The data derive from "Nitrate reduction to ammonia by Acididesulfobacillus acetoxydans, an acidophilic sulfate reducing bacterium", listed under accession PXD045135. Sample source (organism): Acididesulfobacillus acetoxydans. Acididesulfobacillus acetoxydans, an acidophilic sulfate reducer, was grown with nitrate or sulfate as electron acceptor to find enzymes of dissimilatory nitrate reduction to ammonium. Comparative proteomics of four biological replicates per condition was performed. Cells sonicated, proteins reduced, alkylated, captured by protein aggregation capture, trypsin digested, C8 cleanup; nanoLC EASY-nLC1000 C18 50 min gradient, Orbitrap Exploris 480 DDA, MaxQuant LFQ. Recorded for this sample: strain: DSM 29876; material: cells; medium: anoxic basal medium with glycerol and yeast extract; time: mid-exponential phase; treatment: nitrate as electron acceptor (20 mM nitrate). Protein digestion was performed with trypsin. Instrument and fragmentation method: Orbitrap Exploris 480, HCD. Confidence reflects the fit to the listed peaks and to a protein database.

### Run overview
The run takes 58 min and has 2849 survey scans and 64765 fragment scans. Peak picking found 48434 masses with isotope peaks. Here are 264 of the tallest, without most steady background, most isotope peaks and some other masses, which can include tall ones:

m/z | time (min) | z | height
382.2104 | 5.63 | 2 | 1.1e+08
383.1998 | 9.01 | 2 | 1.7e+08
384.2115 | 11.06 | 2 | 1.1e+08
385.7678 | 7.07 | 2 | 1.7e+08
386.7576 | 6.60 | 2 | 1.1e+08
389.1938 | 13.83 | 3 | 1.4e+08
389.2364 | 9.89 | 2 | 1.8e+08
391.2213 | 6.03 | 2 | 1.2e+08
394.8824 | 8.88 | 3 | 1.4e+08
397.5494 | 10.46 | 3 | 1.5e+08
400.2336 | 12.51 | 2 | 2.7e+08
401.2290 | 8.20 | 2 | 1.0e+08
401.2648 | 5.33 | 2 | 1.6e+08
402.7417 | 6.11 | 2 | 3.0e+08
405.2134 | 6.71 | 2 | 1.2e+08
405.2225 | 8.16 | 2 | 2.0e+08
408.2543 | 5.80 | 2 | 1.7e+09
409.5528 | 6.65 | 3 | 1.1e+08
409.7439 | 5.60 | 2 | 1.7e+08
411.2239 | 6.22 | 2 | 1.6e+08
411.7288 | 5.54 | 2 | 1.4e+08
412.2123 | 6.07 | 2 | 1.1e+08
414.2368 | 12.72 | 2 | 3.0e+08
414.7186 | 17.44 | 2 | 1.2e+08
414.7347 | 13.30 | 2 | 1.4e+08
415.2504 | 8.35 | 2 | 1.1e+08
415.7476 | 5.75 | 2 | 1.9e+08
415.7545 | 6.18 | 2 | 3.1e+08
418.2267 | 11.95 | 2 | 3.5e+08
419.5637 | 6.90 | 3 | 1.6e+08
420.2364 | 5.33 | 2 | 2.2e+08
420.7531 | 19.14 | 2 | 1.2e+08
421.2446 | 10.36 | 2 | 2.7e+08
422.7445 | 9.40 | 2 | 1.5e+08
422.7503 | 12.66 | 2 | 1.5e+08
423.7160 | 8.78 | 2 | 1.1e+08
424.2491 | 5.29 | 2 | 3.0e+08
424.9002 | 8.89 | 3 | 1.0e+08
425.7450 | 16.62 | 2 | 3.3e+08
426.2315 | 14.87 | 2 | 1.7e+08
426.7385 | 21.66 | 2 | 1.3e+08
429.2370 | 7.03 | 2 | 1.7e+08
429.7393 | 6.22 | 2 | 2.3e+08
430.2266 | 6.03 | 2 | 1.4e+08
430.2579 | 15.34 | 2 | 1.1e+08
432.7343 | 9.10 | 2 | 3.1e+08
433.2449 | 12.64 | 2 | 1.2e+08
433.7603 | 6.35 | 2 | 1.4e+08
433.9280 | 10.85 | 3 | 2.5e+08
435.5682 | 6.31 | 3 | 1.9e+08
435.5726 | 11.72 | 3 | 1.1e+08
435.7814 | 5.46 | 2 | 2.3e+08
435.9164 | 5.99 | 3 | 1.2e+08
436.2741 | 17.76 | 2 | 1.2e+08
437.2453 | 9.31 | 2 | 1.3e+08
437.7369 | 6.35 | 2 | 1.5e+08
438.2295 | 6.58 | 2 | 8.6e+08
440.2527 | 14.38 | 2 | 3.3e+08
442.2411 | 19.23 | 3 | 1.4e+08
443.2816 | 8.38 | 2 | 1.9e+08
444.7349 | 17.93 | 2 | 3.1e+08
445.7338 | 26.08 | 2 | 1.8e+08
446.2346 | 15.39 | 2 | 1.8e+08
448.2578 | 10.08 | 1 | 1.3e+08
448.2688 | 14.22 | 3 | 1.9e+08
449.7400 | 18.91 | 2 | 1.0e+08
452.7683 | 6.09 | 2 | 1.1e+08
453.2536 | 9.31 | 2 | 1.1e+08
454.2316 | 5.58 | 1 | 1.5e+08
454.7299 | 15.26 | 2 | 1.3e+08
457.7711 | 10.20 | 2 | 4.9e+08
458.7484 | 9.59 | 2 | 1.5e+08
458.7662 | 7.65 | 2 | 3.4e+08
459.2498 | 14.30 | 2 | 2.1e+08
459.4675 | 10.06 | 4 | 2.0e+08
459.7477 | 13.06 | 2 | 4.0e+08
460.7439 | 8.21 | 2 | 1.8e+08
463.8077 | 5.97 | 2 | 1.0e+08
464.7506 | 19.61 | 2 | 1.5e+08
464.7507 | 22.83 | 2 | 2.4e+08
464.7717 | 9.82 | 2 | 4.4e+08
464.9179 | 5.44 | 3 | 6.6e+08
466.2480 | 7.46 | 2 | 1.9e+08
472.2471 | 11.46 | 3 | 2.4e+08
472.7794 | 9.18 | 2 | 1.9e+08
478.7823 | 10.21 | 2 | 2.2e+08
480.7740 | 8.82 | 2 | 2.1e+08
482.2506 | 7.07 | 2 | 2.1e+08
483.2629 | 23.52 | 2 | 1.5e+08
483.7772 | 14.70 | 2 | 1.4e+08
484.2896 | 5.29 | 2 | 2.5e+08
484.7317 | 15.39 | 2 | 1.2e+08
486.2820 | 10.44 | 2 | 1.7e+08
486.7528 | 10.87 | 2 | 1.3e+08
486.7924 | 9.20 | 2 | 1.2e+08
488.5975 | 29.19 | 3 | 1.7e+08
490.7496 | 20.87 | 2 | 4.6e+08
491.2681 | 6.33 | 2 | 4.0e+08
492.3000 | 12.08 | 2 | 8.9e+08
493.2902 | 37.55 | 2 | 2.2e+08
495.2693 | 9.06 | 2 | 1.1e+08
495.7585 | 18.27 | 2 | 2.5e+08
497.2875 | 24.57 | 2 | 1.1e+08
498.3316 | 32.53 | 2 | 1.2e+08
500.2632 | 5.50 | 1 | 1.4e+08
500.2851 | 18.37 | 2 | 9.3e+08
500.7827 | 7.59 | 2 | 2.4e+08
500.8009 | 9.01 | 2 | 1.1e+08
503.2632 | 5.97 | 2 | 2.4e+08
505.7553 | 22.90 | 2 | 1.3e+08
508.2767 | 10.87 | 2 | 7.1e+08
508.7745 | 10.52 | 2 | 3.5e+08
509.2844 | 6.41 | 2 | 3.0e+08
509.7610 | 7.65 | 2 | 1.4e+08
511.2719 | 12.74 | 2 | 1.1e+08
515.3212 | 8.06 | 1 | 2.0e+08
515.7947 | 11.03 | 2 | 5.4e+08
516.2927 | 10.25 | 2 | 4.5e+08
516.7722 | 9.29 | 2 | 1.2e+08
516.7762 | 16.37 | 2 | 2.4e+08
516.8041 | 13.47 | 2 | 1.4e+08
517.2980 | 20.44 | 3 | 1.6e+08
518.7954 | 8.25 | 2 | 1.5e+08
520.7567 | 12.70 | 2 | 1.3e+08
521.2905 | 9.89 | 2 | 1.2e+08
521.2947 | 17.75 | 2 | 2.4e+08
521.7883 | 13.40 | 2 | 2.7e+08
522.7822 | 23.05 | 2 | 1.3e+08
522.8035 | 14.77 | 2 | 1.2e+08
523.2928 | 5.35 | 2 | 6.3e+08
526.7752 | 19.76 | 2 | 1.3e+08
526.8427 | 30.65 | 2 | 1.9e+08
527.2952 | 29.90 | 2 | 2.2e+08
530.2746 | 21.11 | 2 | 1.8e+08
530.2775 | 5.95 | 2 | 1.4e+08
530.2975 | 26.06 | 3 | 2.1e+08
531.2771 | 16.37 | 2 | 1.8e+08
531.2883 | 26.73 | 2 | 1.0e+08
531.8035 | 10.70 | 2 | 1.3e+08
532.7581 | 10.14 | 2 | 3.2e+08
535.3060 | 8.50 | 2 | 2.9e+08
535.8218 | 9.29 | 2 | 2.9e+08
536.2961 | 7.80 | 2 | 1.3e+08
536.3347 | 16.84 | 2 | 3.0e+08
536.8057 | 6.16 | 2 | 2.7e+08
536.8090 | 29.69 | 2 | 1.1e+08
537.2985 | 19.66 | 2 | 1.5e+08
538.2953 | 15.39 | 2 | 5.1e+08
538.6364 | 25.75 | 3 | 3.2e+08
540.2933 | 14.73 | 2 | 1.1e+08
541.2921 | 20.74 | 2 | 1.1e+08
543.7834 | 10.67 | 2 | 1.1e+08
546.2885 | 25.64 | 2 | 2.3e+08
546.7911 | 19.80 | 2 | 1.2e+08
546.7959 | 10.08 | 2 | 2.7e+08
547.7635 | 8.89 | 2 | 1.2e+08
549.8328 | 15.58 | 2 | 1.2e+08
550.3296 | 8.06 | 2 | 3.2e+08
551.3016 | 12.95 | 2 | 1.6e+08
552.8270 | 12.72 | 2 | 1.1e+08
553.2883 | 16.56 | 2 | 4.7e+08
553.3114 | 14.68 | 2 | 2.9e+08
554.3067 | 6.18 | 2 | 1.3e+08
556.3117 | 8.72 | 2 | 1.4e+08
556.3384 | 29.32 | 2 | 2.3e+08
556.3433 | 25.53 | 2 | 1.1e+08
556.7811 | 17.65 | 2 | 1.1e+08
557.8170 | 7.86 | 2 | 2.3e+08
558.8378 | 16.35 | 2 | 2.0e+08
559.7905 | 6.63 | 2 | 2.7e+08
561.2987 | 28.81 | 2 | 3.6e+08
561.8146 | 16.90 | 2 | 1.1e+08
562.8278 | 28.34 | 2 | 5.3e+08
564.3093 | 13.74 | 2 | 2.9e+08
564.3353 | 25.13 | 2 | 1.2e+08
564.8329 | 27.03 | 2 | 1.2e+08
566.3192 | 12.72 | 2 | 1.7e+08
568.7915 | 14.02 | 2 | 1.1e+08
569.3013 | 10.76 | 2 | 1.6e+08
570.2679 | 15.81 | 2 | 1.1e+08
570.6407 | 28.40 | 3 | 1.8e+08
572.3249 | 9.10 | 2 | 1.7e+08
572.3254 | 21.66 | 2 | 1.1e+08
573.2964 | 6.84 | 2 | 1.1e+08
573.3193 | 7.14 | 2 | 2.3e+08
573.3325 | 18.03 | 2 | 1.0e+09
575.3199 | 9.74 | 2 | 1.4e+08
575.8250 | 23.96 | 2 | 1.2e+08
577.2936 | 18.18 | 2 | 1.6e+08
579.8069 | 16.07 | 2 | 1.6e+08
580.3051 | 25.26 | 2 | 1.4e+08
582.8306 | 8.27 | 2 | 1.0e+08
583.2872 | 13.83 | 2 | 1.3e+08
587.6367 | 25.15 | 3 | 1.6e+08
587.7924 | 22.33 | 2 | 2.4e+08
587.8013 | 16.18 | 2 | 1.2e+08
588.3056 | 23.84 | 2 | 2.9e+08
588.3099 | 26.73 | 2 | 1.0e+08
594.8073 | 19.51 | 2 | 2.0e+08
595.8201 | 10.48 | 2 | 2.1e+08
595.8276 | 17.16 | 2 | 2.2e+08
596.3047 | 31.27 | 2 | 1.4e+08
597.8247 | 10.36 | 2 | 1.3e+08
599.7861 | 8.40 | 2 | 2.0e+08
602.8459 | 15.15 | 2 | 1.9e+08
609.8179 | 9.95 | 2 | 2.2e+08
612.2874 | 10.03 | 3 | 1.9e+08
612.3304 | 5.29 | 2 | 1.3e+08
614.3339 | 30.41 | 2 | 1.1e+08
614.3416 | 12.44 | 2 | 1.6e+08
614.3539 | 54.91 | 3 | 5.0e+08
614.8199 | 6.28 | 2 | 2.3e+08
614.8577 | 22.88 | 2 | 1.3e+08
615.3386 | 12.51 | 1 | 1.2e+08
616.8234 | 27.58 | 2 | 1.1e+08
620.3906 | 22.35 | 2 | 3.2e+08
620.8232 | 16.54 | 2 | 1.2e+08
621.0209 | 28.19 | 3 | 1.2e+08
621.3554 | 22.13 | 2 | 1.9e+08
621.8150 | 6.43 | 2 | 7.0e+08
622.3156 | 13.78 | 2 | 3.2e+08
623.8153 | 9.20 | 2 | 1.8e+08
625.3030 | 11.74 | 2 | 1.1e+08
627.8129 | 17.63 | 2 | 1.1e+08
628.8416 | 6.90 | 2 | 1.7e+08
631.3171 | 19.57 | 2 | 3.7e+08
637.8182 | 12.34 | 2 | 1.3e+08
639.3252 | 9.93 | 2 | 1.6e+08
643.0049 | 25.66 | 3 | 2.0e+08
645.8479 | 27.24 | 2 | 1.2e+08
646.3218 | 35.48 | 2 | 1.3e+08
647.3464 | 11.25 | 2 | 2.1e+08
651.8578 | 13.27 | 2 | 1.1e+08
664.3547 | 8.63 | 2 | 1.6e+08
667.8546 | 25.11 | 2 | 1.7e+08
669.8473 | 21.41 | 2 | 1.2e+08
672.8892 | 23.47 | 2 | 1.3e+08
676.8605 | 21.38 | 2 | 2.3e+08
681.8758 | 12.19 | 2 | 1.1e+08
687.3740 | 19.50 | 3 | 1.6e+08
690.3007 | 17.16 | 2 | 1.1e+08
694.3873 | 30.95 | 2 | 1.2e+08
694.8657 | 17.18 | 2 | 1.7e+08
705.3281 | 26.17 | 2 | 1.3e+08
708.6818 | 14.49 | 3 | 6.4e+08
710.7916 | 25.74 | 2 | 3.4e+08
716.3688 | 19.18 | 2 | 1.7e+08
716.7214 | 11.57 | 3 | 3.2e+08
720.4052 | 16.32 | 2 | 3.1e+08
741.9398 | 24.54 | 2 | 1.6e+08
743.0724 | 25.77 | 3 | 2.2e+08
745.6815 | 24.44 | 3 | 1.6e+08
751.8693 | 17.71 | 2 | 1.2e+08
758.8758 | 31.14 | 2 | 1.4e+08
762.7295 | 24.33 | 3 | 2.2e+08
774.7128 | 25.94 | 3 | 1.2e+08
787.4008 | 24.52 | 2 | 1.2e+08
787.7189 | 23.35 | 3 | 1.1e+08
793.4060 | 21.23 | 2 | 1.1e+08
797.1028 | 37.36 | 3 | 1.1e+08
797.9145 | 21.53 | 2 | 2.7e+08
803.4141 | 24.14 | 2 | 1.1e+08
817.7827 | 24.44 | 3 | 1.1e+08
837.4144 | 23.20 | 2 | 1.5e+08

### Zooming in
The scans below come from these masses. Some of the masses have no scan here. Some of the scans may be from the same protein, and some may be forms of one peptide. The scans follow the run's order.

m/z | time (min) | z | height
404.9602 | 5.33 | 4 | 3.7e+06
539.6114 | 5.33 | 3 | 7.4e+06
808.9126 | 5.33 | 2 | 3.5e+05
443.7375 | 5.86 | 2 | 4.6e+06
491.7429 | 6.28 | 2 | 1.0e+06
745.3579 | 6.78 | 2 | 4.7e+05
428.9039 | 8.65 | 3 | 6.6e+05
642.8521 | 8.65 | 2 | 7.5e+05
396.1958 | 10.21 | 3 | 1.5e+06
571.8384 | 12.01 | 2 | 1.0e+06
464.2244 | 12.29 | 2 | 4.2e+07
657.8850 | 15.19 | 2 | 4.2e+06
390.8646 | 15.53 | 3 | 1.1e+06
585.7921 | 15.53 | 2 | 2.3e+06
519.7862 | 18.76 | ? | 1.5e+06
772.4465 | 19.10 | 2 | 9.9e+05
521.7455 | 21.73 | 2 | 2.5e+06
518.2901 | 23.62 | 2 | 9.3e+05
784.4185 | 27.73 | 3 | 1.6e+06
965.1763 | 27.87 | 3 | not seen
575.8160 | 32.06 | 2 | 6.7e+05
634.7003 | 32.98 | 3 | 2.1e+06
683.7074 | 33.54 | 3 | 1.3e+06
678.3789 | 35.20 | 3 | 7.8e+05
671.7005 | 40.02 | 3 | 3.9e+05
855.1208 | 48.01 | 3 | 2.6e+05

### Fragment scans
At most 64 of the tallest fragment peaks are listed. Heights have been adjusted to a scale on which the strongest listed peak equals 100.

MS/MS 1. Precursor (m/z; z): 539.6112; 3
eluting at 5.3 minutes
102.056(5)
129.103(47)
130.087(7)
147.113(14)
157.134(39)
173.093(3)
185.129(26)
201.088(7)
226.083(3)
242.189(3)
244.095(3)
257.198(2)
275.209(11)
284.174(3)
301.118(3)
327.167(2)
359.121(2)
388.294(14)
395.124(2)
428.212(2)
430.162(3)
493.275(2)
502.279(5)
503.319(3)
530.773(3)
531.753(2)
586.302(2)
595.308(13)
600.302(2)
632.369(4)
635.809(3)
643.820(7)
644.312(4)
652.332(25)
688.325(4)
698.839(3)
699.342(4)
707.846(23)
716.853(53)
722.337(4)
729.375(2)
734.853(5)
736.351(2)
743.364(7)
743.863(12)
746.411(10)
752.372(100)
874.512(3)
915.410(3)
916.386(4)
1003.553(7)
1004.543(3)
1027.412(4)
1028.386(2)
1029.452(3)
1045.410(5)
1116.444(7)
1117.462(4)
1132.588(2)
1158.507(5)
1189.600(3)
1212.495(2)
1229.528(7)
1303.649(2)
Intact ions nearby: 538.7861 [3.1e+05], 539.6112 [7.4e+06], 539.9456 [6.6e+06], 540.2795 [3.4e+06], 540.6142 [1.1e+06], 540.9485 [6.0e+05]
Annotated peaks: 147.113 = y1 +K, 275.209 = y2 +K, 388.294 = y3 +I, 503.319 = y4 +D, 632.369 = y5 +E, 746.411 = y6 +N, 874.512 = y7 +K, 1003.553 = y8 +E, 502.279 = y8^2+, 1132.588 = y9 +E, 1189.600 = y10 +G, 595.308 = y10^2+, 1303.649 = y11 +N, 652.332 = y11^2+, 716.853 = y12^2+ +E, 752.372 = y13^2+ +A, 185.129 = b2 +LA, 428.212 = b4 +EN, 1229.528 = b11, 129.103 = y1-H2O, 130.087 = y1-NH3, 257.198 = y2-H2O, 729.375 = y6-NH3, 493.275 = y8-H2O^2+, 586.302 = y10-H2O^2+, 643.820 = y11-NH3^2+, 707.846 = y12-H2O^2+, 743.364 = y13-H2O^2+, 743.863 = y13-NH3^2+, 1212.495 = b11-NH3, 157.134 = a2, 173.093 = internal-AE-CO, 201.088 = internal-AE, 226.083 = internal-EN-H2O, 242.189 = internal-IK, 244.095 = internal-EN, 301.118 = internal-ENG, 359.121 = internal-NED, 430.162 = internal-ENGE, 102.056 = immonium E
Matches:
#1 LAENGEEKNEDIKK, probability 99%
From: Endonuclease, Uma2 (Restriction endonuclease fold) (DEACI_0121, A0A8S0Y1I0)

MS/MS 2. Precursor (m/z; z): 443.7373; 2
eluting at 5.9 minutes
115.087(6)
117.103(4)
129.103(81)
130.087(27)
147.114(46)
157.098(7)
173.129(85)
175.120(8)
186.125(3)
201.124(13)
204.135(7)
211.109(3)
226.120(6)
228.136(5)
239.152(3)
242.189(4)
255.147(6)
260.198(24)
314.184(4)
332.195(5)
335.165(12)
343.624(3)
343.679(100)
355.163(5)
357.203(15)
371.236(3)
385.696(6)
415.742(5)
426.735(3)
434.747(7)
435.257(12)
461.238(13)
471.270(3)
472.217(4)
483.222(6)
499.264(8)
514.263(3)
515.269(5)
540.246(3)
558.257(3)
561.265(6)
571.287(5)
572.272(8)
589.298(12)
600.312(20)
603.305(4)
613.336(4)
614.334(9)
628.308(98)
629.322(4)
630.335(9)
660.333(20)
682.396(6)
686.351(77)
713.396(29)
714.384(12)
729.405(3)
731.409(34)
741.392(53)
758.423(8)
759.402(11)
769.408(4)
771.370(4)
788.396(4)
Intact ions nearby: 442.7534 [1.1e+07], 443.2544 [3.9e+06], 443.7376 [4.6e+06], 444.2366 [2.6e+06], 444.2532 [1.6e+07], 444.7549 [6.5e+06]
Annotated peaks: 147.114 = y1 +K, 204.135 = y2 +G, 332.195 = y3 +Q, 461.238 = y4 +E, 589.298 = y5 +Q, 686.351 = y6 +P, 343.679 = y6^2+, 201.124 = b2 +SL, 129.103 = y1-H2O, 130.087 = y1-NH3, 186.125 = y2-H2O, 314.184 = y3-H2O, 571.287 = y5-H2O, 572.272 = y5-NH3, 335.165 = y6-NH3^2+, 173.129 = a2, 226.120 = internal-PQ, 355.163 = internal-PQE, 483.222 = internal-PQEQ, 540.246 = internal-PQEQG
Matches:
#1 SLPQEQGK, probability 99%
From: Endonuclease, Uma2 (Restriction endonuclease fold) (DEACI_0121, A0A8S0Y1I0)
Looks chimeric with: GVGREELK, 2+, precursor 444.25. Ions: 157.098 = b2, 260.198 = y2, 499.264 = b5, 628.308 = b6, 731.409 = y6, 741.392 = b7

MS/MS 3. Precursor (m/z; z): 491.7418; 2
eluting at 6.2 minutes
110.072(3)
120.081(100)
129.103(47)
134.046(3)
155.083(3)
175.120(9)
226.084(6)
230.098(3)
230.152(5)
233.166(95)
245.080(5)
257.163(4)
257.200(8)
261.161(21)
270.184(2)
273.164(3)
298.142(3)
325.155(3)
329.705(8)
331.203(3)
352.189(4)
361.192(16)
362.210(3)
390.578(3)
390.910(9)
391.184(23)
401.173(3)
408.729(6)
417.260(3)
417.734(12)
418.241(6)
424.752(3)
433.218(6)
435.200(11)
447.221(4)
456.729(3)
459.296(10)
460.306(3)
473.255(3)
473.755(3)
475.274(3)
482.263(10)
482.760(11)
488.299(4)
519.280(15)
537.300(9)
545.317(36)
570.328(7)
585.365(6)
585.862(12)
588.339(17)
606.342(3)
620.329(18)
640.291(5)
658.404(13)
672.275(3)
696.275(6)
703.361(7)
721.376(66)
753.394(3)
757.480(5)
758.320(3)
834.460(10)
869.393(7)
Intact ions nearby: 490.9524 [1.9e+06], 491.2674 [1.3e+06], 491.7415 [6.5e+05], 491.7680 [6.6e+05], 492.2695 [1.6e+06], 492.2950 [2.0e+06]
Annotated peaks: no assignments
Matches: no peptide assigned
Several fragments fit a peptide of similar m/z: FLTTKKED, 2+, precursor 491.27. Ions: 134.046 = y1, 261.161 = b2, 362.210 = b3, 391.184 = y3, 519.280 = y4, 620.329 = y5, 721.376 = y6, 834.460 = y7

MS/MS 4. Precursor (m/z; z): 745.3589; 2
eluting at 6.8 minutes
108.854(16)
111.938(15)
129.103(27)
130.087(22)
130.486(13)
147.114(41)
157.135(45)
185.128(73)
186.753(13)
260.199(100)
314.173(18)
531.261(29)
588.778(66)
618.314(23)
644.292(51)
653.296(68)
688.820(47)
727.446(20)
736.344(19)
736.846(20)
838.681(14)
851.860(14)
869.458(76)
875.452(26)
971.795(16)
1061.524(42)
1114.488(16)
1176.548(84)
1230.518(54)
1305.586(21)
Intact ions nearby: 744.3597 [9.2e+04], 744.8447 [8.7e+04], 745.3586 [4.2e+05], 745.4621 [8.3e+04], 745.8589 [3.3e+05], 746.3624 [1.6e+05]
Against scan 1, this peptide measures about 127.11 Da lighter. The peaks in common include that scan's b2 and y1. Moved by the same mass, divided by the ion's charge: scan 1's y11 to 1176.548 (y10 here), y11^2+ to 588.778 (y10^2+ here), y12^2+ to 653.296 (y11^2+ here), y13^2+ to 688.820 (y12^2+ here).
Annotated peaks: 147.114 = y1 +K, 260.199 = y2 +I, 618.314 = y5 +NED, 875.452 = y7 +EK, 1061.524 = y9 +GE, 531.261 = y9^2+, 1176.548 = y10 +N[Deamidated], 588.778 = y10^2+, 1305.586 = y11 +E, 653.296 = y11^2+, 688.820 = y12^2+ +A, 185.128 = b2 +LA, 314.173 = b3 +E, 1230.518 = b11, 129.103 = y1-H2O, 130.087 = y1-NH3, 644.292 = y11-H2O^2+, 157.135 = a2, 736.344 = precursor-H2O^2+, 736.846 = precursor-NH3^2+
Matches:
#1 LAEN[Deamidated]GEEKNEDIK, probability 99%
From: Endonuclease, Uma2 (Restriction endonuclease fold) (DEACI_0121, A0A8S0Y1I0)

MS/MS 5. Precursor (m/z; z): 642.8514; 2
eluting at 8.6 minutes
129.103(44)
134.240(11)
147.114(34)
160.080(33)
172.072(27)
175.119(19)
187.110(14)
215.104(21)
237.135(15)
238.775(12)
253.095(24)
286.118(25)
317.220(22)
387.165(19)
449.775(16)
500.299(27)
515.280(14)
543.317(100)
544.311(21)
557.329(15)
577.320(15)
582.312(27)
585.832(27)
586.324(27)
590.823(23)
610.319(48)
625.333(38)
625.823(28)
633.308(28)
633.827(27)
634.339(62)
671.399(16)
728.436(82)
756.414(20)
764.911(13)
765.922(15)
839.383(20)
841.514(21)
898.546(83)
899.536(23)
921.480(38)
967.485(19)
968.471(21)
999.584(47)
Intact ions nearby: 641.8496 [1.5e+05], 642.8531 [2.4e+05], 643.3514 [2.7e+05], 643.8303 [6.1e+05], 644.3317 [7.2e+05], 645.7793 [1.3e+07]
Annotated peaks: 147.114 = y1 +K, 317.220 = y3 +GL, 543.317 = y5 +PE, 728.436 = y7 +GK, 841.514 = y8 +I, 898.546 = y9 +G, 449.775 = y9^2+, 999.584 = y10 +T, 500.299 = y10^2+, 557.329 = y11^2+ +N, 585.832 = y12^2+ +G, 172.072 = b2 +NG, 286.118 = b3 +N, 387.165 = b4 +T, 129.103 = y1-H2O, 577.320 = y12-NH3^2+, 634.339 = precursor-NH3^2+
Matches:
#1 NGNTGIGKPEGLK, probability 99%
From: Endoribonuclease YoeB (DEACI_1623, A0A8S0X4P7)

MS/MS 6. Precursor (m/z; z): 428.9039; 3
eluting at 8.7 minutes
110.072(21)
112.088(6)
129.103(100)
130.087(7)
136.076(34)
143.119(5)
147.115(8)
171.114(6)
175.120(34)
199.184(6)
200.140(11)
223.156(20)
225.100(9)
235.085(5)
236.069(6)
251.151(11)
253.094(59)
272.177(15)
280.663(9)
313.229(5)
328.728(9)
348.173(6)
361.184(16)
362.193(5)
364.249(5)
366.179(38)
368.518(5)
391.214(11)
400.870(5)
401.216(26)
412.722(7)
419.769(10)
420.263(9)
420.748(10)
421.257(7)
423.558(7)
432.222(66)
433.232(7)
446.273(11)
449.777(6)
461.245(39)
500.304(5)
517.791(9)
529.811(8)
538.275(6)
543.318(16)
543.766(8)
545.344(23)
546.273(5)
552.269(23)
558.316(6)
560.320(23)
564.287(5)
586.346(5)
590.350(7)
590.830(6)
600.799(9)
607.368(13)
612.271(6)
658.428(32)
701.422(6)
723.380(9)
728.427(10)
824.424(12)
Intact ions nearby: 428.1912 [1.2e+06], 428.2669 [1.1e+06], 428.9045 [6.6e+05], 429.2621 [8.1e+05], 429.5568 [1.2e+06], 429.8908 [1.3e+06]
The same neutral mass as scan 5, in a different charge state and at about the same time. Shared peaks include scan 5's y1, y5, y7, y9^2+ and y10^2+.
Annotated peaks: 147.115 = y1 +K, 446.273 = y4 +EGL, 543.318 = y5 +P, 728.427 = y7 +GK, 421.257 = y8^2+ +I, 449.777 = y9^2+ +G, 500.304 = y10^2+ +T, 129.103 = y1-H2O, 130.087 = y1-NH3
Matches:
#1 NGNTGIGKPEGLK, probability 90%
From: Endoribonuclease YoeB (DEACI_1623, A0A8S0X4P7)
Looks chimeric with: DHIPTYKAADR, 3+, precursor 429.56. Ions: 175.120 = y1, 253.094 = b2, 361.184 = y3, 366.179 = b3, 432.222 = y4, 560.320 = y5, 564.287 = b5, 723.380 = y6

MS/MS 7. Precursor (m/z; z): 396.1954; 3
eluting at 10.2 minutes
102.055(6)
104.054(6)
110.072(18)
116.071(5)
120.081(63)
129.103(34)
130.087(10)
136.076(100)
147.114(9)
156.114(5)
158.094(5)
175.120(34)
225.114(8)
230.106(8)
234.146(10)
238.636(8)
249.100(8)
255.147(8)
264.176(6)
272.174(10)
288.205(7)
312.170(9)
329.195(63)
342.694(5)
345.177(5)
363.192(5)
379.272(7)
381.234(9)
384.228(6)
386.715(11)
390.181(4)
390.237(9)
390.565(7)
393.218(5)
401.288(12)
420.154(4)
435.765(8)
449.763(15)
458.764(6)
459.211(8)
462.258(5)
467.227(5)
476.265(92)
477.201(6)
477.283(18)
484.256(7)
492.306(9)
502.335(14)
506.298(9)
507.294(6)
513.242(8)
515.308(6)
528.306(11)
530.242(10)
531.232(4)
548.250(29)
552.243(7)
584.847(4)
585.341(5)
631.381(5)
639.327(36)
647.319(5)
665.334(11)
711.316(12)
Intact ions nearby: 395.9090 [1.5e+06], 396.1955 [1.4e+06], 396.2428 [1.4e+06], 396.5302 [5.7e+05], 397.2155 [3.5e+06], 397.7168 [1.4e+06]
Annotated peaks: 175.120 = y1 +R, 272.174 = y2 +P, 329.195 = y3 +G, 476.265 = y4 +F, 238.636 = y4^2+, 639.327 = y5 +Y, 390.181 = b3 +KNM[Oxidation], 548.250 = b5 +SA, 711.316 = b6 +Y, 158.094 = y1-NH3, 255.147 = y2-NH3, 312.170 = y3-NH3, 230.106 = b4-H2O^2+, 484.256 = b5-CH4SO, 530.242 = b5-H2O, 531.232 = b5-NH3, 647.319 = b6-CH4SO, 420.154 = internal-NM[Oxidation]SA, 104.054 = immonium M, 120.081 = immonium F, 136.076 = immonium Y
Matches:
#1 KNM[Oxidation]SAYFGPR, probability 99%
From: Beta-lactamase domain protein (DEACI_2376, A0A8S0W8B6)

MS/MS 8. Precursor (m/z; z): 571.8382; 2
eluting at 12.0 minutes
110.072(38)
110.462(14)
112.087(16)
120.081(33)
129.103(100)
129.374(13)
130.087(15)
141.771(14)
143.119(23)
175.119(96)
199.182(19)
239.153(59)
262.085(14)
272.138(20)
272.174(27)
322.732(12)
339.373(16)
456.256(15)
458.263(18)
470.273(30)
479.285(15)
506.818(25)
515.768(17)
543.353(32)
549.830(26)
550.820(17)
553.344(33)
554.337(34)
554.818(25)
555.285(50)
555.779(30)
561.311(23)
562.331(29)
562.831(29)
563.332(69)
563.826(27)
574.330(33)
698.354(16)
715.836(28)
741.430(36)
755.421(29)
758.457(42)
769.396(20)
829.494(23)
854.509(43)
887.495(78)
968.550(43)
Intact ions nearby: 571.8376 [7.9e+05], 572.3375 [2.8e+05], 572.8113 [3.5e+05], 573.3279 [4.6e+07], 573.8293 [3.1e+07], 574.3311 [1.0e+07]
Annotated peaks: 175.119 = y1 +R, 574.330 = y5, 758.457 = y7 +AL, 887.495 = y8 +E, 456.256 = b4, 741.430 = b7 +LTA, 854.509 = b8 +L, 968.550 = b9 +N, 272.138 = y2-NH3, 239.153 = b2-NH3, 562.831 = precursor-H2O^2+, 470.273 = internal-REAL, 112.087 = immonium R-NH3
Matches:
#1 VREALTALNR, probability 99%
From: Peptidase M20 (DEACI_1360, A0A8S0WFG8)

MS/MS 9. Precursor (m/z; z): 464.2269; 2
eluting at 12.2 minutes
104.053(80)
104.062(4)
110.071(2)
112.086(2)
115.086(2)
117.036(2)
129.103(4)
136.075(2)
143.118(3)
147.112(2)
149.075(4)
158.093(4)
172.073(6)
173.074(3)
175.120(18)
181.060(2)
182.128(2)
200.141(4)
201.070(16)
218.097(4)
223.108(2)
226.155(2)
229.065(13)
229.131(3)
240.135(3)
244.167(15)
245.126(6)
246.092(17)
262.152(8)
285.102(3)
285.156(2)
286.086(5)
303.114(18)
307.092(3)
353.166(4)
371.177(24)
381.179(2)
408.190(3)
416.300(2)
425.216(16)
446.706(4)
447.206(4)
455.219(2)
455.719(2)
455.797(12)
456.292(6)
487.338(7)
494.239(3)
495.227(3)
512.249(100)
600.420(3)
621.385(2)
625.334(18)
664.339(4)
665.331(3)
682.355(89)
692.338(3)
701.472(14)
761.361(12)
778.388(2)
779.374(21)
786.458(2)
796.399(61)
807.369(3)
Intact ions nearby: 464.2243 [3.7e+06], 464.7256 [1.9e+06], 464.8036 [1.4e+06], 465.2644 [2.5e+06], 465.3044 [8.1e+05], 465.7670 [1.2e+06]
Annotated peaks: 175.120 = y1 +R, 262.152 = y2 +S, 425.216 = y3 +Y, 512.249 = y4 +S, 625.334 = y5 +L, 682.355 = y6 +G, 796.399 = y7 +N, 246.092 = b2 +MN, 303.114 = b3 +G, 158.093 = y1-NH3, 245.126 = y2-NH3, 408.190 = y3-NH3, 494.239 = y4-H2O, 495.227 = y4-NH3, 664.339 = y6-H2O, 665.331 = y6-NH3, 778.388 = y7-H2O, 779.374 = y7-NH3, 229.065 = b2-NH3, 285.102 = b3-H2O, 286.086 = b3-NH3, 218.097 = a2, 455.219 = precursor-H2O^2+, 172.073 = internal-NG, 285.156 = internal-NGL, 104.053 = immonium M, 112.086 = immonium R-NH3, 136.075 = immonium Y
Matches:
#1 MNGLSYSR, probability 99%
From: Large ribosomal subunit protein bL20 (rplT, A0A8S0W1U9)
Looks chimeric with: QVTLAIKR, 2+, precursor 464.80. Ions: 416.300 = y3, 487.338 = y4, 600.420 = y5, 701.472 = y6

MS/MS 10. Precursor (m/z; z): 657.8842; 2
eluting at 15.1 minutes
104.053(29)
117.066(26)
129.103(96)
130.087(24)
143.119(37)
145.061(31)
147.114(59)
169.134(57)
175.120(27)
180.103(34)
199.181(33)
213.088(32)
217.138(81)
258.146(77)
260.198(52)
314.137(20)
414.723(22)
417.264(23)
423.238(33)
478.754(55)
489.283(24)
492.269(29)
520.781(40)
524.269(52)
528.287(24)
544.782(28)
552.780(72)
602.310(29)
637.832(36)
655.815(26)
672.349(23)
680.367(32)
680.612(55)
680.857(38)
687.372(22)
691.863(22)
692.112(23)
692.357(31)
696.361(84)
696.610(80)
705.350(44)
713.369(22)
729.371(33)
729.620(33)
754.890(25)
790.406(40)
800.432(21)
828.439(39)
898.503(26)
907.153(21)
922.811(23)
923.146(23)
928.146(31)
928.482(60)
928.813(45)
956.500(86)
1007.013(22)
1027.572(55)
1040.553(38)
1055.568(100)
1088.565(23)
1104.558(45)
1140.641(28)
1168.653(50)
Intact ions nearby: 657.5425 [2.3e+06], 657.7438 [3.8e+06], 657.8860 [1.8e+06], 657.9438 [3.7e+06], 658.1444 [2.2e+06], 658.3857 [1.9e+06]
Annotated peaks: 147.114 = y1 +K, 260.198 = y2 +L, 898.503 = y8, 417.264 = b3 +LFR, 828.439 = b7, 414.723 = b7^2+, 956.500 = b8 +Q, 478.754 = b8^2+, 1055.568 = b9 +V, 528.287 = b9^2+, 1168.653 = b10 +L, 129.103 = y1-H2O, 130.087 = y1-NH3, 1027.572 = a9
Matches:
#1 LFRPANEQVLK, probability 99%
From: Large ribosomal subunit protein bL20 (rplT, A0A8S0W1U9)

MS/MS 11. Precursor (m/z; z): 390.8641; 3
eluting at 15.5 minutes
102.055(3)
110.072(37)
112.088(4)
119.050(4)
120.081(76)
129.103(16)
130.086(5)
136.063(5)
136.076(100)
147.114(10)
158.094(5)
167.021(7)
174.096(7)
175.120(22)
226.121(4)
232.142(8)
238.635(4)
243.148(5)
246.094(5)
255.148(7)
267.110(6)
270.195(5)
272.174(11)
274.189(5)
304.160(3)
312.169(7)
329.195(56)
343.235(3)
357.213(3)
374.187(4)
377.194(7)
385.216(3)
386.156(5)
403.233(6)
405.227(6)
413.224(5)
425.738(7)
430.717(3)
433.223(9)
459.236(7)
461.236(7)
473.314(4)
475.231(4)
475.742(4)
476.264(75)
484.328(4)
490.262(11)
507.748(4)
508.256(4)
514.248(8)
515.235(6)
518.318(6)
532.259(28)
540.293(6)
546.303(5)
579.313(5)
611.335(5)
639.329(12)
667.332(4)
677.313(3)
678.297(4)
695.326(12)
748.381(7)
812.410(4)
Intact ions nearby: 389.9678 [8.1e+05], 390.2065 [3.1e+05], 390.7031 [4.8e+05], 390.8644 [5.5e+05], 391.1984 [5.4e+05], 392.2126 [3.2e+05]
Compared with scan 7, this peptide measures about 15.99 Da lighter. Shared peaks include that scan's y1, y2, y3, y4, y4^2+ and y5. Moved by the same mass: scan 7's b3 to 374.187, b5 to 532.259, b6 to 695.326.
Annotated peaks: 175.120 = y1 +R, 272.174 = y2 +P, 329.195 = y3 +G, 476.264 = y4 +F, 238.635 = y4^2+, 639.329 = y5 +Y, 243.148 = b2 +KN, 374.187 = b3 +M, 532.259 = b5 +SA, 695.326 = b6 +Y, 158.094 = y1-NH3, 255.148 = y2-NH3, 312.169 = y3-NH3, 459.236 = y4-NH3, 226.121 = b2-NH3, 514.248 = b5-H2O, 515.235 = b5-NH3, 677.313 = b6-H2O, 678.297 = b6-NH3, 667.332 = a6, 246.094 = internal-NM, 112.088 = immonium R-NH3, 120.081 = immonium F, 136.076 = immonium Y
Matches:
#1 KNMSAYFGPR, probability 99%
From: Beta-lactamase domain protein (DEACI_2376, A0A8S0W8B6)
Looks chimeric with: REFIHEHAHEVR, 4+, precursor 390.70. Ions: 274.189 = y2, 403.233 = y3, 433.223 = b3, 540.293 = y4, 546.303 = b4, 812.410 = b6

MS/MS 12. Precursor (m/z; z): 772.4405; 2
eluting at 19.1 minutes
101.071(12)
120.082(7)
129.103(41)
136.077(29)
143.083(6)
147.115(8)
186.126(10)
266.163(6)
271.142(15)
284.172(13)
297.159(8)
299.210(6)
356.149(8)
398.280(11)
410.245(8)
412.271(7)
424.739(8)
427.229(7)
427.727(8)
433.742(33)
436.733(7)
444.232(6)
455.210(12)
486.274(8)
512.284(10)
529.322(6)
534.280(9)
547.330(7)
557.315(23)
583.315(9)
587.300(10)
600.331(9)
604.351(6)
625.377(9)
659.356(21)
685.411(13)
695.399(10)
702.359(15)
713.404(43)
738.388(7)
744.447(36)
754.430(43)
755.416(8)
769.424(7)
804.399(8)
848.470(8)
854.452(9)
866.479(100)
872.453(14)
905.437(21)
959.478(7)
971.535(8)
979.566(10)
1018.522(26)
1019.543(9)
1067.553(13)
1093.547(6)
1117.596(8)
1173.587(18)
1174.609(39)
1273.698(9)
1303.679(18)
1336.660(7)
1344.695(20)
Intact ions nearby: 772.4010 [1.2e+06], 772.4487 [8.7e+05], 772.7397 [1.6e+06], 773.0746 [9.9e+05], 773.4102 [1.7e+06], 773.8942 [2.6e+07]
Annotated peaks: no assignments
Matches: unknown
Several fragments fit a peptide of similar m/z: AAQVGVLTTANEDVR, 2+, precursor 772.41. Ions: 143.083 = b2, 271.142 = b3, 427.229 = b5, 905.437 = y8, 1018.522 = y9, 1174.609 = y11

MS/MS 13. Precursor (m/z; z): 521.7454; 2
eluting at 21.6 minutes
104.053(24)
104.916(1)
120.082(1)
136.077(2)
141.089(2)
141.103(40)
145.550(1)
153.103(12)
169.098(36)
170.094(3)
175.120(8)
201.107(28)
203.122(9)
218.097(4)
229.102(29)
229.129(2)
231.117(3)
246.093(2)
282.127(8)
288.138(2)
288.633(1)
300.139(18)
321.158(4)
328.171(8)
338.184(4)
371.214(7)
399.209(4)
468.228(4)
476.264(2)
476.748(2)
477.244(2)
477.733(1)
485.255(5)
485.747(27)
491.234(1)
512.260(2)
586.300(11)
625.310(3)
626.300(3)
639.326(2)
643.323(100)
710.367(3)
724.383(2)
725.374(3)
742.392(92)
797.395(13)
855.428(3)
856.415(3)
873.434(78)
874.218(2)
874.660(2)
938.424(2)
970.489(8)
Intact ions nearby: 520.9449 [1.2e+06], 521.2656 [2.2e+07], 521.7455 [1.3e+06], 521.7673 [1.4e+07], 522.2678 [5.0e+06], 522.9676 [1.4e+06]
Compared with scan 11, this peptide measures about 128.09 Da lighter. Recurring here: that scan's y1, y4 and y5. Shifted by that mass: that scan's b3 to 246.093 (b2 here).
Annotated peaks: 175.120 = y1 +R, 476.264 = y4 +FGP, 639.326 = y5 +Y, 710.367 = y6 +A, 797.395 = y7 +S, 399.209 = y7^2+, 246.093 = b2 +NM, 218.097 = a2, 104.053 = immonium M, 120.082 = immonium F, 136.077 = immonium Y
Matches:
#1 NMSAYFGPR, probability 90%
From: Beta-lactamase domain protein (DEACI_2376, A0A8S0W8B6)
Looks chimeric with: APMVGTFYR, 2+, precursor 521.27. Ions: 169.098 = b2, 300.139 = b3, 338.184 = y2, 485.255 = y3, 586.300 = y4, 643.323 = y5, 742.392 = y6, 873.434 = y7, 970.489 = y8

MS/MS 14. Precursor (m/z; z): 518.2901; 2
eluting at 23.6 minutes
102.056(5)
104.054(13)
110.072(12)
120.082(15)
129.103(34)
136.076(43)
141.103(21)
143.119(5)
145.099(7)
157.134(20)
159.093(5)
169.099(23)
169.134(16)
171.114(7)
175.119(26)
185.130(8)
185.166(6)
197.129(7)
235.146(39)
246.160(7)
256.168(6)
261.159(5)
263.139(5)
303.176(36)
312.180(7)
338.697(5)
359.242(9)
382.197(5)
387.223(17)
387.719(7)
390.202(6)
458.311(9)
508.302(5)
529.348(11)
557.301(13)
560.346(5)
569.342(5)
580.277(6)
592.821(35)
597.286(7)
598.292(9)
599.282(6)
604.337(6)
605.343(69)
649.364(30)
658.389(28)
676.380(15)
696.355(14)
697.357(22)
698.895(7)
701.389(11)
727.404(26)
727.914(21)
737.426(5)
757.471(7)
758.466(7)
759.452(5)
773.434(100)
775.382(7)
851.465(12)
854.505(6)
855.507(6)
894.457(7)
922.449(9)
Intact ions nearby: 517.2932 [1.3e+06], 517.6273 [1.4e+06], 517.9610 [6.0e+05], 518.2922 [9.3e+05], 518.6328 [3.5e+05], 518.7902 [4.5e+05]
Annotated peaks: 175.119 = y1 +R, 605.343 = y5, 303.176 = y5^2+, 676.380 = y6 +A, 338.697 = y6^2+, 773.434 = y7 +P, 387.223 = y7^2+, 263.139 = b2 +VY, 235.146 = a2, 120.082 = immonium F, 136.076 = immonium Y
Matches:
#1 VYPAPFSVR, probability 95%
From: Endonuclease, Uma2 (Restriction endonuclease fold) (DEACI_0121, A0A8S0Y1I0)
Looks chimeric with: MLHGSAVPVEAVLAR, 3+, precursor 517.29. Ions: 359.242 = y3, 458.311 = y4, 529.348 = y5, 597.286 = b6, 658.389 = y6, 696.355 = b7

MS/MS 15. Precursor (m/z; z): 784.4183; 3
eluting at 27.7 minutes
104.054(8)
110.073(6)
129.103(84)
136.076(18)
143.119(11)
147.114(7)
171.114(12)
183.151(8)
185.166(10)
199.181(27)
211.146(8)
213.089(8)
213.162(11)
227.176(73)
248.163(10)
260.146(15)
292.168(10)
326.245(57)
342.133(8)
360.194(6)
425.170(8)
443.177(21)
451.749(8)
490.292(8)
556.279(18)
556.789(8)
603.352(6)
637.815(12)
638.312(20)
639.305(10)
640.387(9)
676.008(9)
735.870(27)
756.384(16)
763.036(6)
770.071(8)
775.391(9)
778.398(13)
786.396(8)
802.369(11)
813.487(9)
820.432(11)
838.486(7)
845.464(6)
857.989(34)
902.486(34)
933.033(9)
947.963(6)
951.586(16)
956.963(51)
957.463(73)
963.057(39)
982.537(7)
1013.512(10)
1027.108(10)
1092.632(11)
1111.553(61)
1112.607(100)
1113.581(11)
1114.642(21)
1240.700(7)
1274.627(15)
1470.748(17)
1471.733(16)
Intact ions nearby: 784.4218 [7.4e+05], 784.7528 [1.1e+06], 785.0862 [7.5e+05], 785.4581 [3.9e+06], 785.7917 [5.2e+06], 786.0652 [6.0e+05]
Annotated peaks: 957.463 = y9, 1111.553 = y11 +PG, 556.279 = y11^2+, 1274.627 = y12 +Y, 637.815 = y12^2+, 1470.748 = y14 +PV, 735.870 = y14^2+, 786.396 = y15^2+ +T, 956.963 = y18^2+ +PDE, 1013.512 = y19^2+ +L, 676.008 = y19^3+, 227.176 = b2 +LL, 326.245 = b3 +V, 1240.700 = b11, 947.963 = y18-H2O^2+, 199.181 = a2, 778.398 = precursor-H2O^3+, 143.119 = internal-IG-CO, 171.114 = internal-IG, 183.151 = internal-LP-CO, 185.166 = internal-LV-CO, 211.146 = internal-LP, 213.089 = internal-PD, 213.162 = internal-LV, 342.133 = internal-PDE, 360.194 = internal-PVY, 443.177 = internal-PDET, 639.305 = internal-PDETPV, 110.073 = immonium H, 136.076 = immonium Y
Matches:
#1 LLVLPDETPVYPGHGESTTIGR, probability 90%
From: Beta-lactamase domain protein (DEACI_2376, A0A8S0W8B6)

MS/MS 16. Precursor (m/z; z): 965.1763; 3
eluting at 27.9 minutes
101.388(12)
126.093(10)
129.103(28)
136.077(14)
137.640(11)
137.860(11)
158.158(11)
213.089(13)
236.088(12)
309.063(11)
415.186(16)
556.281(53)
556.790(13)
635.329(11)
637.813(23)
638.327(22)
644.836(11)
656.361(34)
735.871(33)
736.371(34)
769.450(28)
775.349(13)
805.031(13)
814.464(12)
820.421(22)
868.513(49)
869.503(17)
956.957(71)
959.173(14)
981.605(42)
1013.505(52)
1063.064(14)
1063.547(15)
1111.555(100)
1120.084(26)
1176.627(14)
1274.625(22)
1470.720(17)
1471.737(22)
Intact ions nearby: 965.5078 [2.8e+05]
Relative to scan 15, this peptide measures about 542.27 Da heavier. The peaks in common include that scan's y11, y11^2+, y12, y12^2+, y14, y14^2+, y18^2+ and y19^2+. Moved by the same mass: that scan's b2 to 769.450 (b7 here), b3 to 868.513 (b8 here).
Annotated peaks: 820.421 = y8, 1111.555 = y11 +PGH, 556.281 = y11^2+, 1274.625 = y12 +Y, 637.813 = y12^2+, 1470.720 = y14 +PV, 735.871 = y14^2+, 956.957 = y18^2+, 1013.505 = y19^2+ +L, 415.186 = b4, 656.361 = b6 +KL, 769.450 = b7 +L, 868.513 = b8 +V, 981.605 = b9 +L, 129.103 = a2, 959.173 = precursor-H2O^3+, 213.089 = internal-PD, 136.077 = immonium Y, 736.371 = y14^2+ isotope
Matches:
#1 GVEEKLLVLPDETPVYPGHGESTTIGR, probability 90%
From: Beta-lactamase domain protein (DEACI_2376, A0A8S0W8B6)

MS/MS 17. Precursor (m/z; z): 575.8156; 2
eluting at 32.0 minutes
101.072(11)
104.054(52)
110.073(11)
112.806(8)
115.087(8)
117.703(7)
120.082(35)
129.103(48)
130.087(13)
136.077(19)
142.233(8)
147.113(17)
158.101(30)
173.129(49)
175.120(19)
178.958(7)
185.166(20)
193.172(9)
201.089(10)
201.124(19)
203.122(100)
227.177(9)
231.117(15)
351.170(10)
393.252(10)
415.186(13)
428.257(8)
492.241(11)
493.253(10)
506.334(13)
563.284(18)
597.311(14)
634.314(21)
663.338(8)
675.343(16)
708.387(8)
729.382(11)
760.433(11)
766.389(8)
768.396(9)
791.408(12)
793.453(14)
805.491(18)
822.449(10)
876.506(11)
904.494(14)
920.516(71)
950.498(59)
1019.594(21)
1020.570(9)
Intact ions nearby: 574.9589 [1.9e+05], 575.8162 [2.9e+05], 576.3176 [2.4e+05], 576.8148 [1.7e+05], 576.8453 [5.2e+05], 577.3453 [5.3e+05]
Annotated peaks: 147.113 = y1 +K, 393.252 = y3 +FV, 506.334 = y4 +L, 805.491 = y7 +ADI, 920.516 = y8 +D, 1019.594 = y9 +V, 231.117 = b2 +MV, 129.103 = y1-H2O, 130.087 = y1-NH3, 203.122 = a2, 415.186 = internal-DADI, 104.054 = immonium M, 120.082 = immonium F
Matches:
#1 MVDADILFVK, probability 99%
From: MarR-type HTH domain protein (DEACI_0139, A0A8S0VVH8)

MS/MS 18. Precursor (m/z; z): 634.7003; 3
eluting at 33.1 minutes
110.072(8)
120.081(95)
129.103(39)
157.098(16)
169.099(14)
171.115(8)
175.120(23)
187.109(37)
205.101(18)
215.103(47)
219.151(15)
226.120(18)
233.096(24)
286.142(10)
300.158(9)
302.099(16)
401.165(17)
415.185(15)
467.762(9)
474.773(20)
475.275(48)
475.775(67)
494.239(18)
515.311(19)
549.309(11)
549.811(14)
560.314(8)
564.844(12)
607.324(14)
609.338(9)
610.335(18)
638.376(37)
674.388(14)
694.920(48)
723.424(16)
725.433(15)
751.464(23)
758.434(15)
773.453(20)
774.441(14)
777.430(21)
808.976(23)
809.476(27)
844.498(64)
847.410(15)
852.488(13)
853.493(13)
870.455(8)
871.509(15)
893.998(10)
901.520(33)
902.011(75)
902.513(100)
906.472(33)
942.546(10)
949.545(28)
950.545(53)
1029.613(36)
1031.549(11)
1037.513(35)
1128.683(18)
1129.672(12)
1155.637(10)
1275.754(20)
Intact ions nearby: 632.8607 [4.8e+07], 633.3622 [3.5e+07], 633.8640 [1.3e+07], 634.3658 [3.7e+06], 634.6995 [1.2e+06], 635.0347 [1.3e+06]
Annotated peaks: 175.120 = y1 +R, 674.388 = y5, 773.453 = y6 +V, 901.520 = y7 +Q, 1029.613 = y8 +K, 515.311 = y8^2+, 1128.683 = y9 +V, 564.844 = y9^2+, 1275.754 = y10 +F, 638.376 = y10^2+, 694.920 = y11^2+ +L, 751.464 = y12^2+ +I, 808.976 = y13^2+ +D, 844.498 = y14^2+ +A, 902.011 = y15^2+ +D, 215.103 = b2 +VD, 286.142 = b3 +A, 401.165 = b4 +D, 187.109 = a2, 300.158 = internal-ADI, 302.099 = internal-DAD, 415.185 = internal-DADI, 120.081 = immonium F, 809.476 = y13^2+ isotope, 902.513 = y15^2+ isotope
Matches:
#1 VDADILFVKQVEEKIR, probability 99%
From: MarR-type HTH domain protein (DEACI_0139, A0A8S0VVH8)
Looks chimeric with: TMMEGLIGFDR, 2+, precursor 635.31. Ions: 233.096 = b2, 494.239 = y4, 607.324 = y5, 777.430 = y7, 906.472 = y8, 1037.513 = y9

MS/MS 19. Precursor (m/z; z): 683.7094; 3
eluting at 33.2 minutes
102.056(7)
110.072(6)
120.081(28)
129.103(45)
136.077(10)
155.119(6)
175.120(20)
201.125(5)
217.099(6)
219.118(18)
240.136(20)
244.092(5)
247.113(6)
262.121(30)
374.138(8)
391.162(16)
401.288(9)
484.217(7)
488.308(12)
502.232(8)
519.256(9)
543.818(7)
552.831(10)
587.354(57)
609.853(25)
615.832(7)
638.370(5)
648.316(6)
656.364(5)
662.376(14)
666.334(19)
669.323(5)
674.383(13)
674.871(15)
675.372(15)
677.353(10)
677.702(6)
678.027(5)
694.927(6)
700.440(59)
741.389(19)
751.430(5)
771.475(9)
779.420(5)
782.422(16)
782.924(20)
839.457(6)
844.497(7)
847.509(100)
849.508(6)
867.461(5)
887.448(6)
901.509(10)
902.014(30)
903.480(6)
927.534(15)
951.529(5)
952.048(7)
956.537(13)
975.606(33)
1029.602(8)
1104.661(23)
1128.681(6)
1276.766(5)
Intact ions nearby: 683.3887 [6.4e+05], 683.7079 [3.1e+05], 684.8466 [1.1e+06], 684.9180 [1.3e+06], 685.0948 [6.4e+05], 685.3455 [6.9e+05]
Relative to scan 18, the neutral mass is about 147.03 Da heavier. The peaks in common include scan 18's y5, y7, y8, y9, y10^2+, y11^2+, y14^2+ and y15^2+.
Annotated peaks: 175.120 = y1 +R, 674.383 = y5, 901.509 = y7 +QV, 1029.602 = y8 +K, 1128.681 = y9 +V, 638.370 = y10^2+ +F, 694.927 = y11^2+ +L, 844.497 = y14^2+ +ADI, 902.014 = y15^2+ +D, 951.529 = y16^2+ +V, 247.113 = b2 +M[Oxidation]V, 656.364 = y5-H2O, 219.118 = a2, 662.376 = precursor-CH4SO^3+, 677.702 = precursor-H2O^3+, 678.027 = precursor-NH3^3+, 102.056 = immonium E, 120.081 = immonium F
Matches:
#1 M[Oxidation]VDADILFVKQVEEKIR, probability 99%
From: MarR-type HTH domain protein (DEACI_0139, A0A8S0VVH8)
Looks chimeric with: FNEKFLGELLR, 2+, precursor 683.38. Ions: 262.121 = b2, 391.162 = b3, 401.288 = y3, 519.256 = b4, 587.354 = y5, 700.440 = y6, 847.509 = y7, 975.606 = y8

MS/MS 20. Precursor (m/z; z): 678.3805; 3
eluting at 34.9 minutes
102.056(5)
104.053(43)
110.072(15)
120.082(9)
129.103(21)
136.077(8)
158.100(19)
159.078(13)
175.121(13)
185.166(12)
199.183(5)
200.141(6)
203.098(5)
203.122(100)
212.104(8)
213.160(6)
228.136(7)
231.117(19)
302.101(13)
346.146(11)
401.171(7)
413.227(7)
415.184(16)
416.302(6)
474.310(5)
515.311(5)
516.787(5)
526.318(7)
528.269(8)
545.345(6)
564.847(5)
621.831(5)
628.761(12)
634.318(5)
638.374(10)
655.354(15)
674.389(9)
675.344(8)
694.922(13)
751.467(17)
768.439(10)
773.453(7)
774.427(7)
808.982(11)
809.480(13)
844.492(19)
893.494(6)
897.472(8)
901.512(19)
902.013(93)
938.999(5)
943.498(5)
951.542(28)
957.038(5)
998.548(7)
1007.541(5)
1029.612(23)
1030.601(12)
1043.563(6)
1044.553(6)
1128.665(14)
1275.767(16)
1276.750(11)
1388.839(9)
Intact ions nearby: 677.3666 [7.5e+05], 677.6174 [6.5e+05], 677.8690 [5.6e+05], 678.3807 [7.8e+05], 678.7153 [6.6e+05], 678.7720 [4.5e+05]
Compared with scan 19, this peptide measures about 15.99 Da lighter. Recurring here: scan 19's y7, y8, y9, y10^2+, y11^2+, y14^2+, y15^2+ and y16^2+.
Annotated peaks: 175.121 = y1 +R, 416.302 = y3 +KI, 545.345 = y4 +E, 674.389 = y5 +E, 773.453 = y6 +V, 901.512 = y7 +Q, 1029.612 = y8 +K, 515.311 = y8^2+, 1128.665 = y9 +V, 564.847 = y9^2+, 1275.767 = y10 +F, 638.374 = y10^2+, 1388.839 = y11 +L, 694.922 = y11^2+, 751.467 = y12^2+ +I, 808.982 = y13^2+ +D, 844.492 = y14^2+ +A, 902.013 = y15^2+ +D, 951.542 = y16^2+ +V, 231.117 = b2 +MV, 346.146 = b3 +D, 200.141 = y3-NH3^2+, 893.494 = y15-NH3^2+, 621.831 = b11-H2O^2+, 203.122 = a2, 228.136 = internal-QV, 302.101 = internal-DAD, 401.171 = internal-VDAD, 415.184 = internal-DADI, 102.056 = immonium E, 104.053 = immonium M, 120.082 = immonium F, 809.480 = y13^2+ isotope
Matches:
#1 MVDADILFVKQVEEKIR, probability 99%
From: MarR-type HTH domain protein (DEACI_0139, A0A8S0VVH8)

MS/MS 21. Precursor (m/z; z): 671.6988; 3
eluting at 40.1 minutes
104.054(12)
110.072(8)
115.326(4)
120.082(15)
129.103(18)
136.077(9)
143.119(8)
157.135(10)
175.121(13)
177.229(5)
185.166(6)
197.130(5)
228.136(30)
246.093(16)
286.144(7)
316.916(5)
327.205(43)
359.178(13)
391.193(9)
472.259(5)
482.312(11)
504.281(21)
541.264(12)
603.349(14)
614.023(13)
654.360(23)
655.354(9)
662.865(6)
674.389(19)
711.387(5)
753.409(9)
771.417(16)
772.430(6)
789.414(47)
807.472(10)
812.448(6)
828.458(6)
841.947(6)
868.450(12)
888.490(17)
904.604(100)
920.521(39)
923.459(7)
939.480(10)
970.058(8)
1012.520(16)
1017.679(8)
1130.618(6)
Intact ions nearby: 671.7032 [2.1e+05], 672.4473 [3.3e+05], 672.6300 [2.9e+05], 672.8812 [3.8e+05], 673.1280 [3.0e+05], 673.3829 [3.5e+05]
Annotated peaks: 175.121 = y1 +R, 391.193 = y3 +SE, 504.281 = y4 +I, 603.349 = y5 +V, 674.389 = y6 +A, 789.414 = y7 +D, 888.490 = y8 +V, 1130.618 = y10 +EI, 771.417 = y14^2+, 246.093 = b2 +MN, 359.178 = b3 +L, 472.259 = b4 +L, 1012.520 = b9, 286.144 = internal-VDA, 541.264 = internal-PKGEE, 104.054 = immonium M
Matches:
#1 MNLLPKGEEIVDAVISER, probability 99%
From: MarR-type HTH domain protein (DEACI_0139, A0A8S0VVH8)

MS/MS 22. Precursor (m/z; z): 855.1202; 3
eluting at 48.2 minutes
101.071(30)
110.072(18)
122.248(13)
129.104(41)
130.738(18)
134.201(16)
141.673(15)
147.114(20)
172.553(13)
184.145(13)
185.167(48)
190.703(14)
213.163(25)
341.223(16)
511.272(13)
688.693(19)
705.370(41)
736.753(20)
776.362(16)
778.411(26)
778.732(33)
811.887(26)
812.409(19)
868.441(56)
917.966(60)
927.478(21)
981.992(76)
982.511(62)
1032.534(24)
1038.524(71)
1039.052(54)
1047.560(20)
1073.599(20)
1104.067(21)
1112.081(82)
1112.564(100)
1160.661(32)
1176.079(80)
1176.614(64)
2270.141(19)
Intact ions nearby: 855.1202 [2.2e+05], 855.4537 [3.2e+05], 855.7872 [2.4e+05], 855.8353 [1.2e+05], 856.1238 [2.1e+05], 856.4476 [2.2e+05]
Annotated peaks: 705.370 = y7, 776.362 = y14^2+, 811.887 = y15^2+ +A, 868.441 = y16^2+ +L, 917.966 = y17^2+ +V, 981.992 = y18^2+ +Q, 1038.524 = y19^2+ +L, 1112.081 = y20^2+ +F, 213.163 = b2 +VL, 341.223 = b3 +Q, 185.167 = a2, 101.071 = immonium Q
Matches:
#1 VLQFLQVLAERMESVDARGEVSS, probability 90%
From: MarR-type HTH domain protein (DEACI_0139, A0A8S0VVH8)

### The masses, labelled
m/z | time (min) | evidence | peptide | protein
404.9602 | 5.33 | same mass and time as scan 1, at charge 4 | LAENGEEKNEDIKK | Endonuclease, Uma2 (Restriction endonuclease fold) (A0A8S0Y1I0)
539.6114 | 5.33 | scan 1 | LAENGEEKNEDIKK | Endonuclease, Uma2 (Restriction endonuclease fold) (A0A8S0Y1I0)
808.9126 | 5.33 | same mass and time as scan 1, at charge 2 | LAENGEEKNEDIKK | Endonuclease, Uma2 (Restriction endonuclease fold) (A0A8S0Y1I0)
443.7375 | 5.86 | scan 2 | SLPQEQGK | Endonuclease, Uma2 (Restriction endonuclease fold) (A0A8S0Y1I0)
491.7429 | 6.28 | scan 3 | unknown | -
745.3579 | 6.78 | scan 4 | LAEN[Deamidated]GEEKNEDIK | Endonuclease, Uma2 (Restriction endonuclease fold) (A0A8S0Y1I0)
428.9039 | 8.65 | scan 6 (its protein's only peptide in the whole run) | NGNTGIGKPEGLK | Endoribonuclease YoeB (A0A8S0X4P7) (rests on one peptide)
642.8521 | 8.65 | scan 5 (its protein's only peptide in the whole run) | NGNTGIGKPEGLK | Endoribonuclease YoeB (A0A8S0X4P7) (rests on one peptide)
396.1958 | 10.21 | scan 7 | KNM[Oxidation]SAYFGPR | Beta-lactamase domain protein (A0A8S0W8B6)
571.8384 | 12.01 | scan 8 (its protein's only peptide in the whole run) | VREALTALNR | Peptidase M20 (A0A8S0WFG8) (rests on one peptide)
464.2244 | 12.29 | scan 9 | MNGLSYSR | rplT
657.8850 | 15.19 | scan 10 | LFRPANEQVLK | rplT
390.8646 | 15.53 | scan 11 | KNMSAYFGPR | Beta-lactamase domain protein (A0A8S0W8B6)
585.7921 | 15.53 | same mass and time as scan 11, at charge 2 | KNMSAYFGPR | Beta-lactamase domain protein (A0A8S0W8B6)
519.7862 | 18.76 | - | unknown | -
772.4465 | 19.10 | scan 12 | unknown | -
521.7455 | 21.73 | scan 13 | NMSAYFGPR | Beta-lactamase domain protein (A0A8S0W8B6)
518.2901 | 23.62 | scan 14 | VYPAPFSVR | Endonuclease, Uma2 (Restriction endonuclease fold) (A0A8S0Y1I0)
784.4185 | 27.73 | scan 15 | LLVLPDETPVYPGHGESTTIGR | Beta-lactamase domain protein (A0A8S0W8B6)
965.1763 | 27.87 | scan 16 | GVEEKLLVLPDETPVYPGHGESTTIGR | Beta-lactamase domain protein (A0A8S0W8B6)
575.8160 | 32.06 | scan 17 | MVDADILFVK | MarR-type HTH domain protein (A0A8S0VVH8)
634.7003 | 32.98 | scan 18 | VDADILFVKQVEEKIR | MarR-type HTH domain protein (A0A8S0VVH8)
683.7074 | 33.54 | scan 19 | M[Oxidation]VDADILFVKQVEEKIR | MarR-type HTH domain protein (A0A8S0VVH8)
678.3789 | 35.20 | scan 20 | MVDADILFVKQVEEKIR | MarR-type HTH domain protein (A0A8S0VVH8)
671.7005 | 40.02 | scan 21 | MNLLPKGEEIVDAVISER | MarR-type HTH domain protein (A0A8S0VVH8)
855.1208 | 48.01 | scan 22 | VLQFLQVLAERMESVDARGEVSS | MarR-type HTH domain protein (A0A8S0VVH8)

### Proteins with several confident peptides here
- Scans 1, 2, 4 and 14: 4 peptides of Endonuclease, Uma2 (Restriction endonuclease fold) (DEACI_0121, A0A8S0Y1I0). These scans cover residues 2-9 and 63-85 of its 192 residues.
- Scans 7, 11, 13, 15 and 16: 4 peptides of Beta-lactamase domain protein (DEACI_2376, A0A8S0W8B6). These scans cover residues 90-99 and 170-196 of its 204 residues.
- Scans 9 and 10: 2 peptides of Large ribosomal subunit protein bL20 (rplT, A0A8S0W1U9). These scans cover residues 31-41 and 71-78 of its 119 residues.
- Scans 17, 18, 19, 20, 21 and 22: 5 peptides of MarR-type HTH domain protein (DEACI_0139, A0A8S0VVH8). These scans cover residues 1-17, 96-113 and 132-154 of its 154 residues.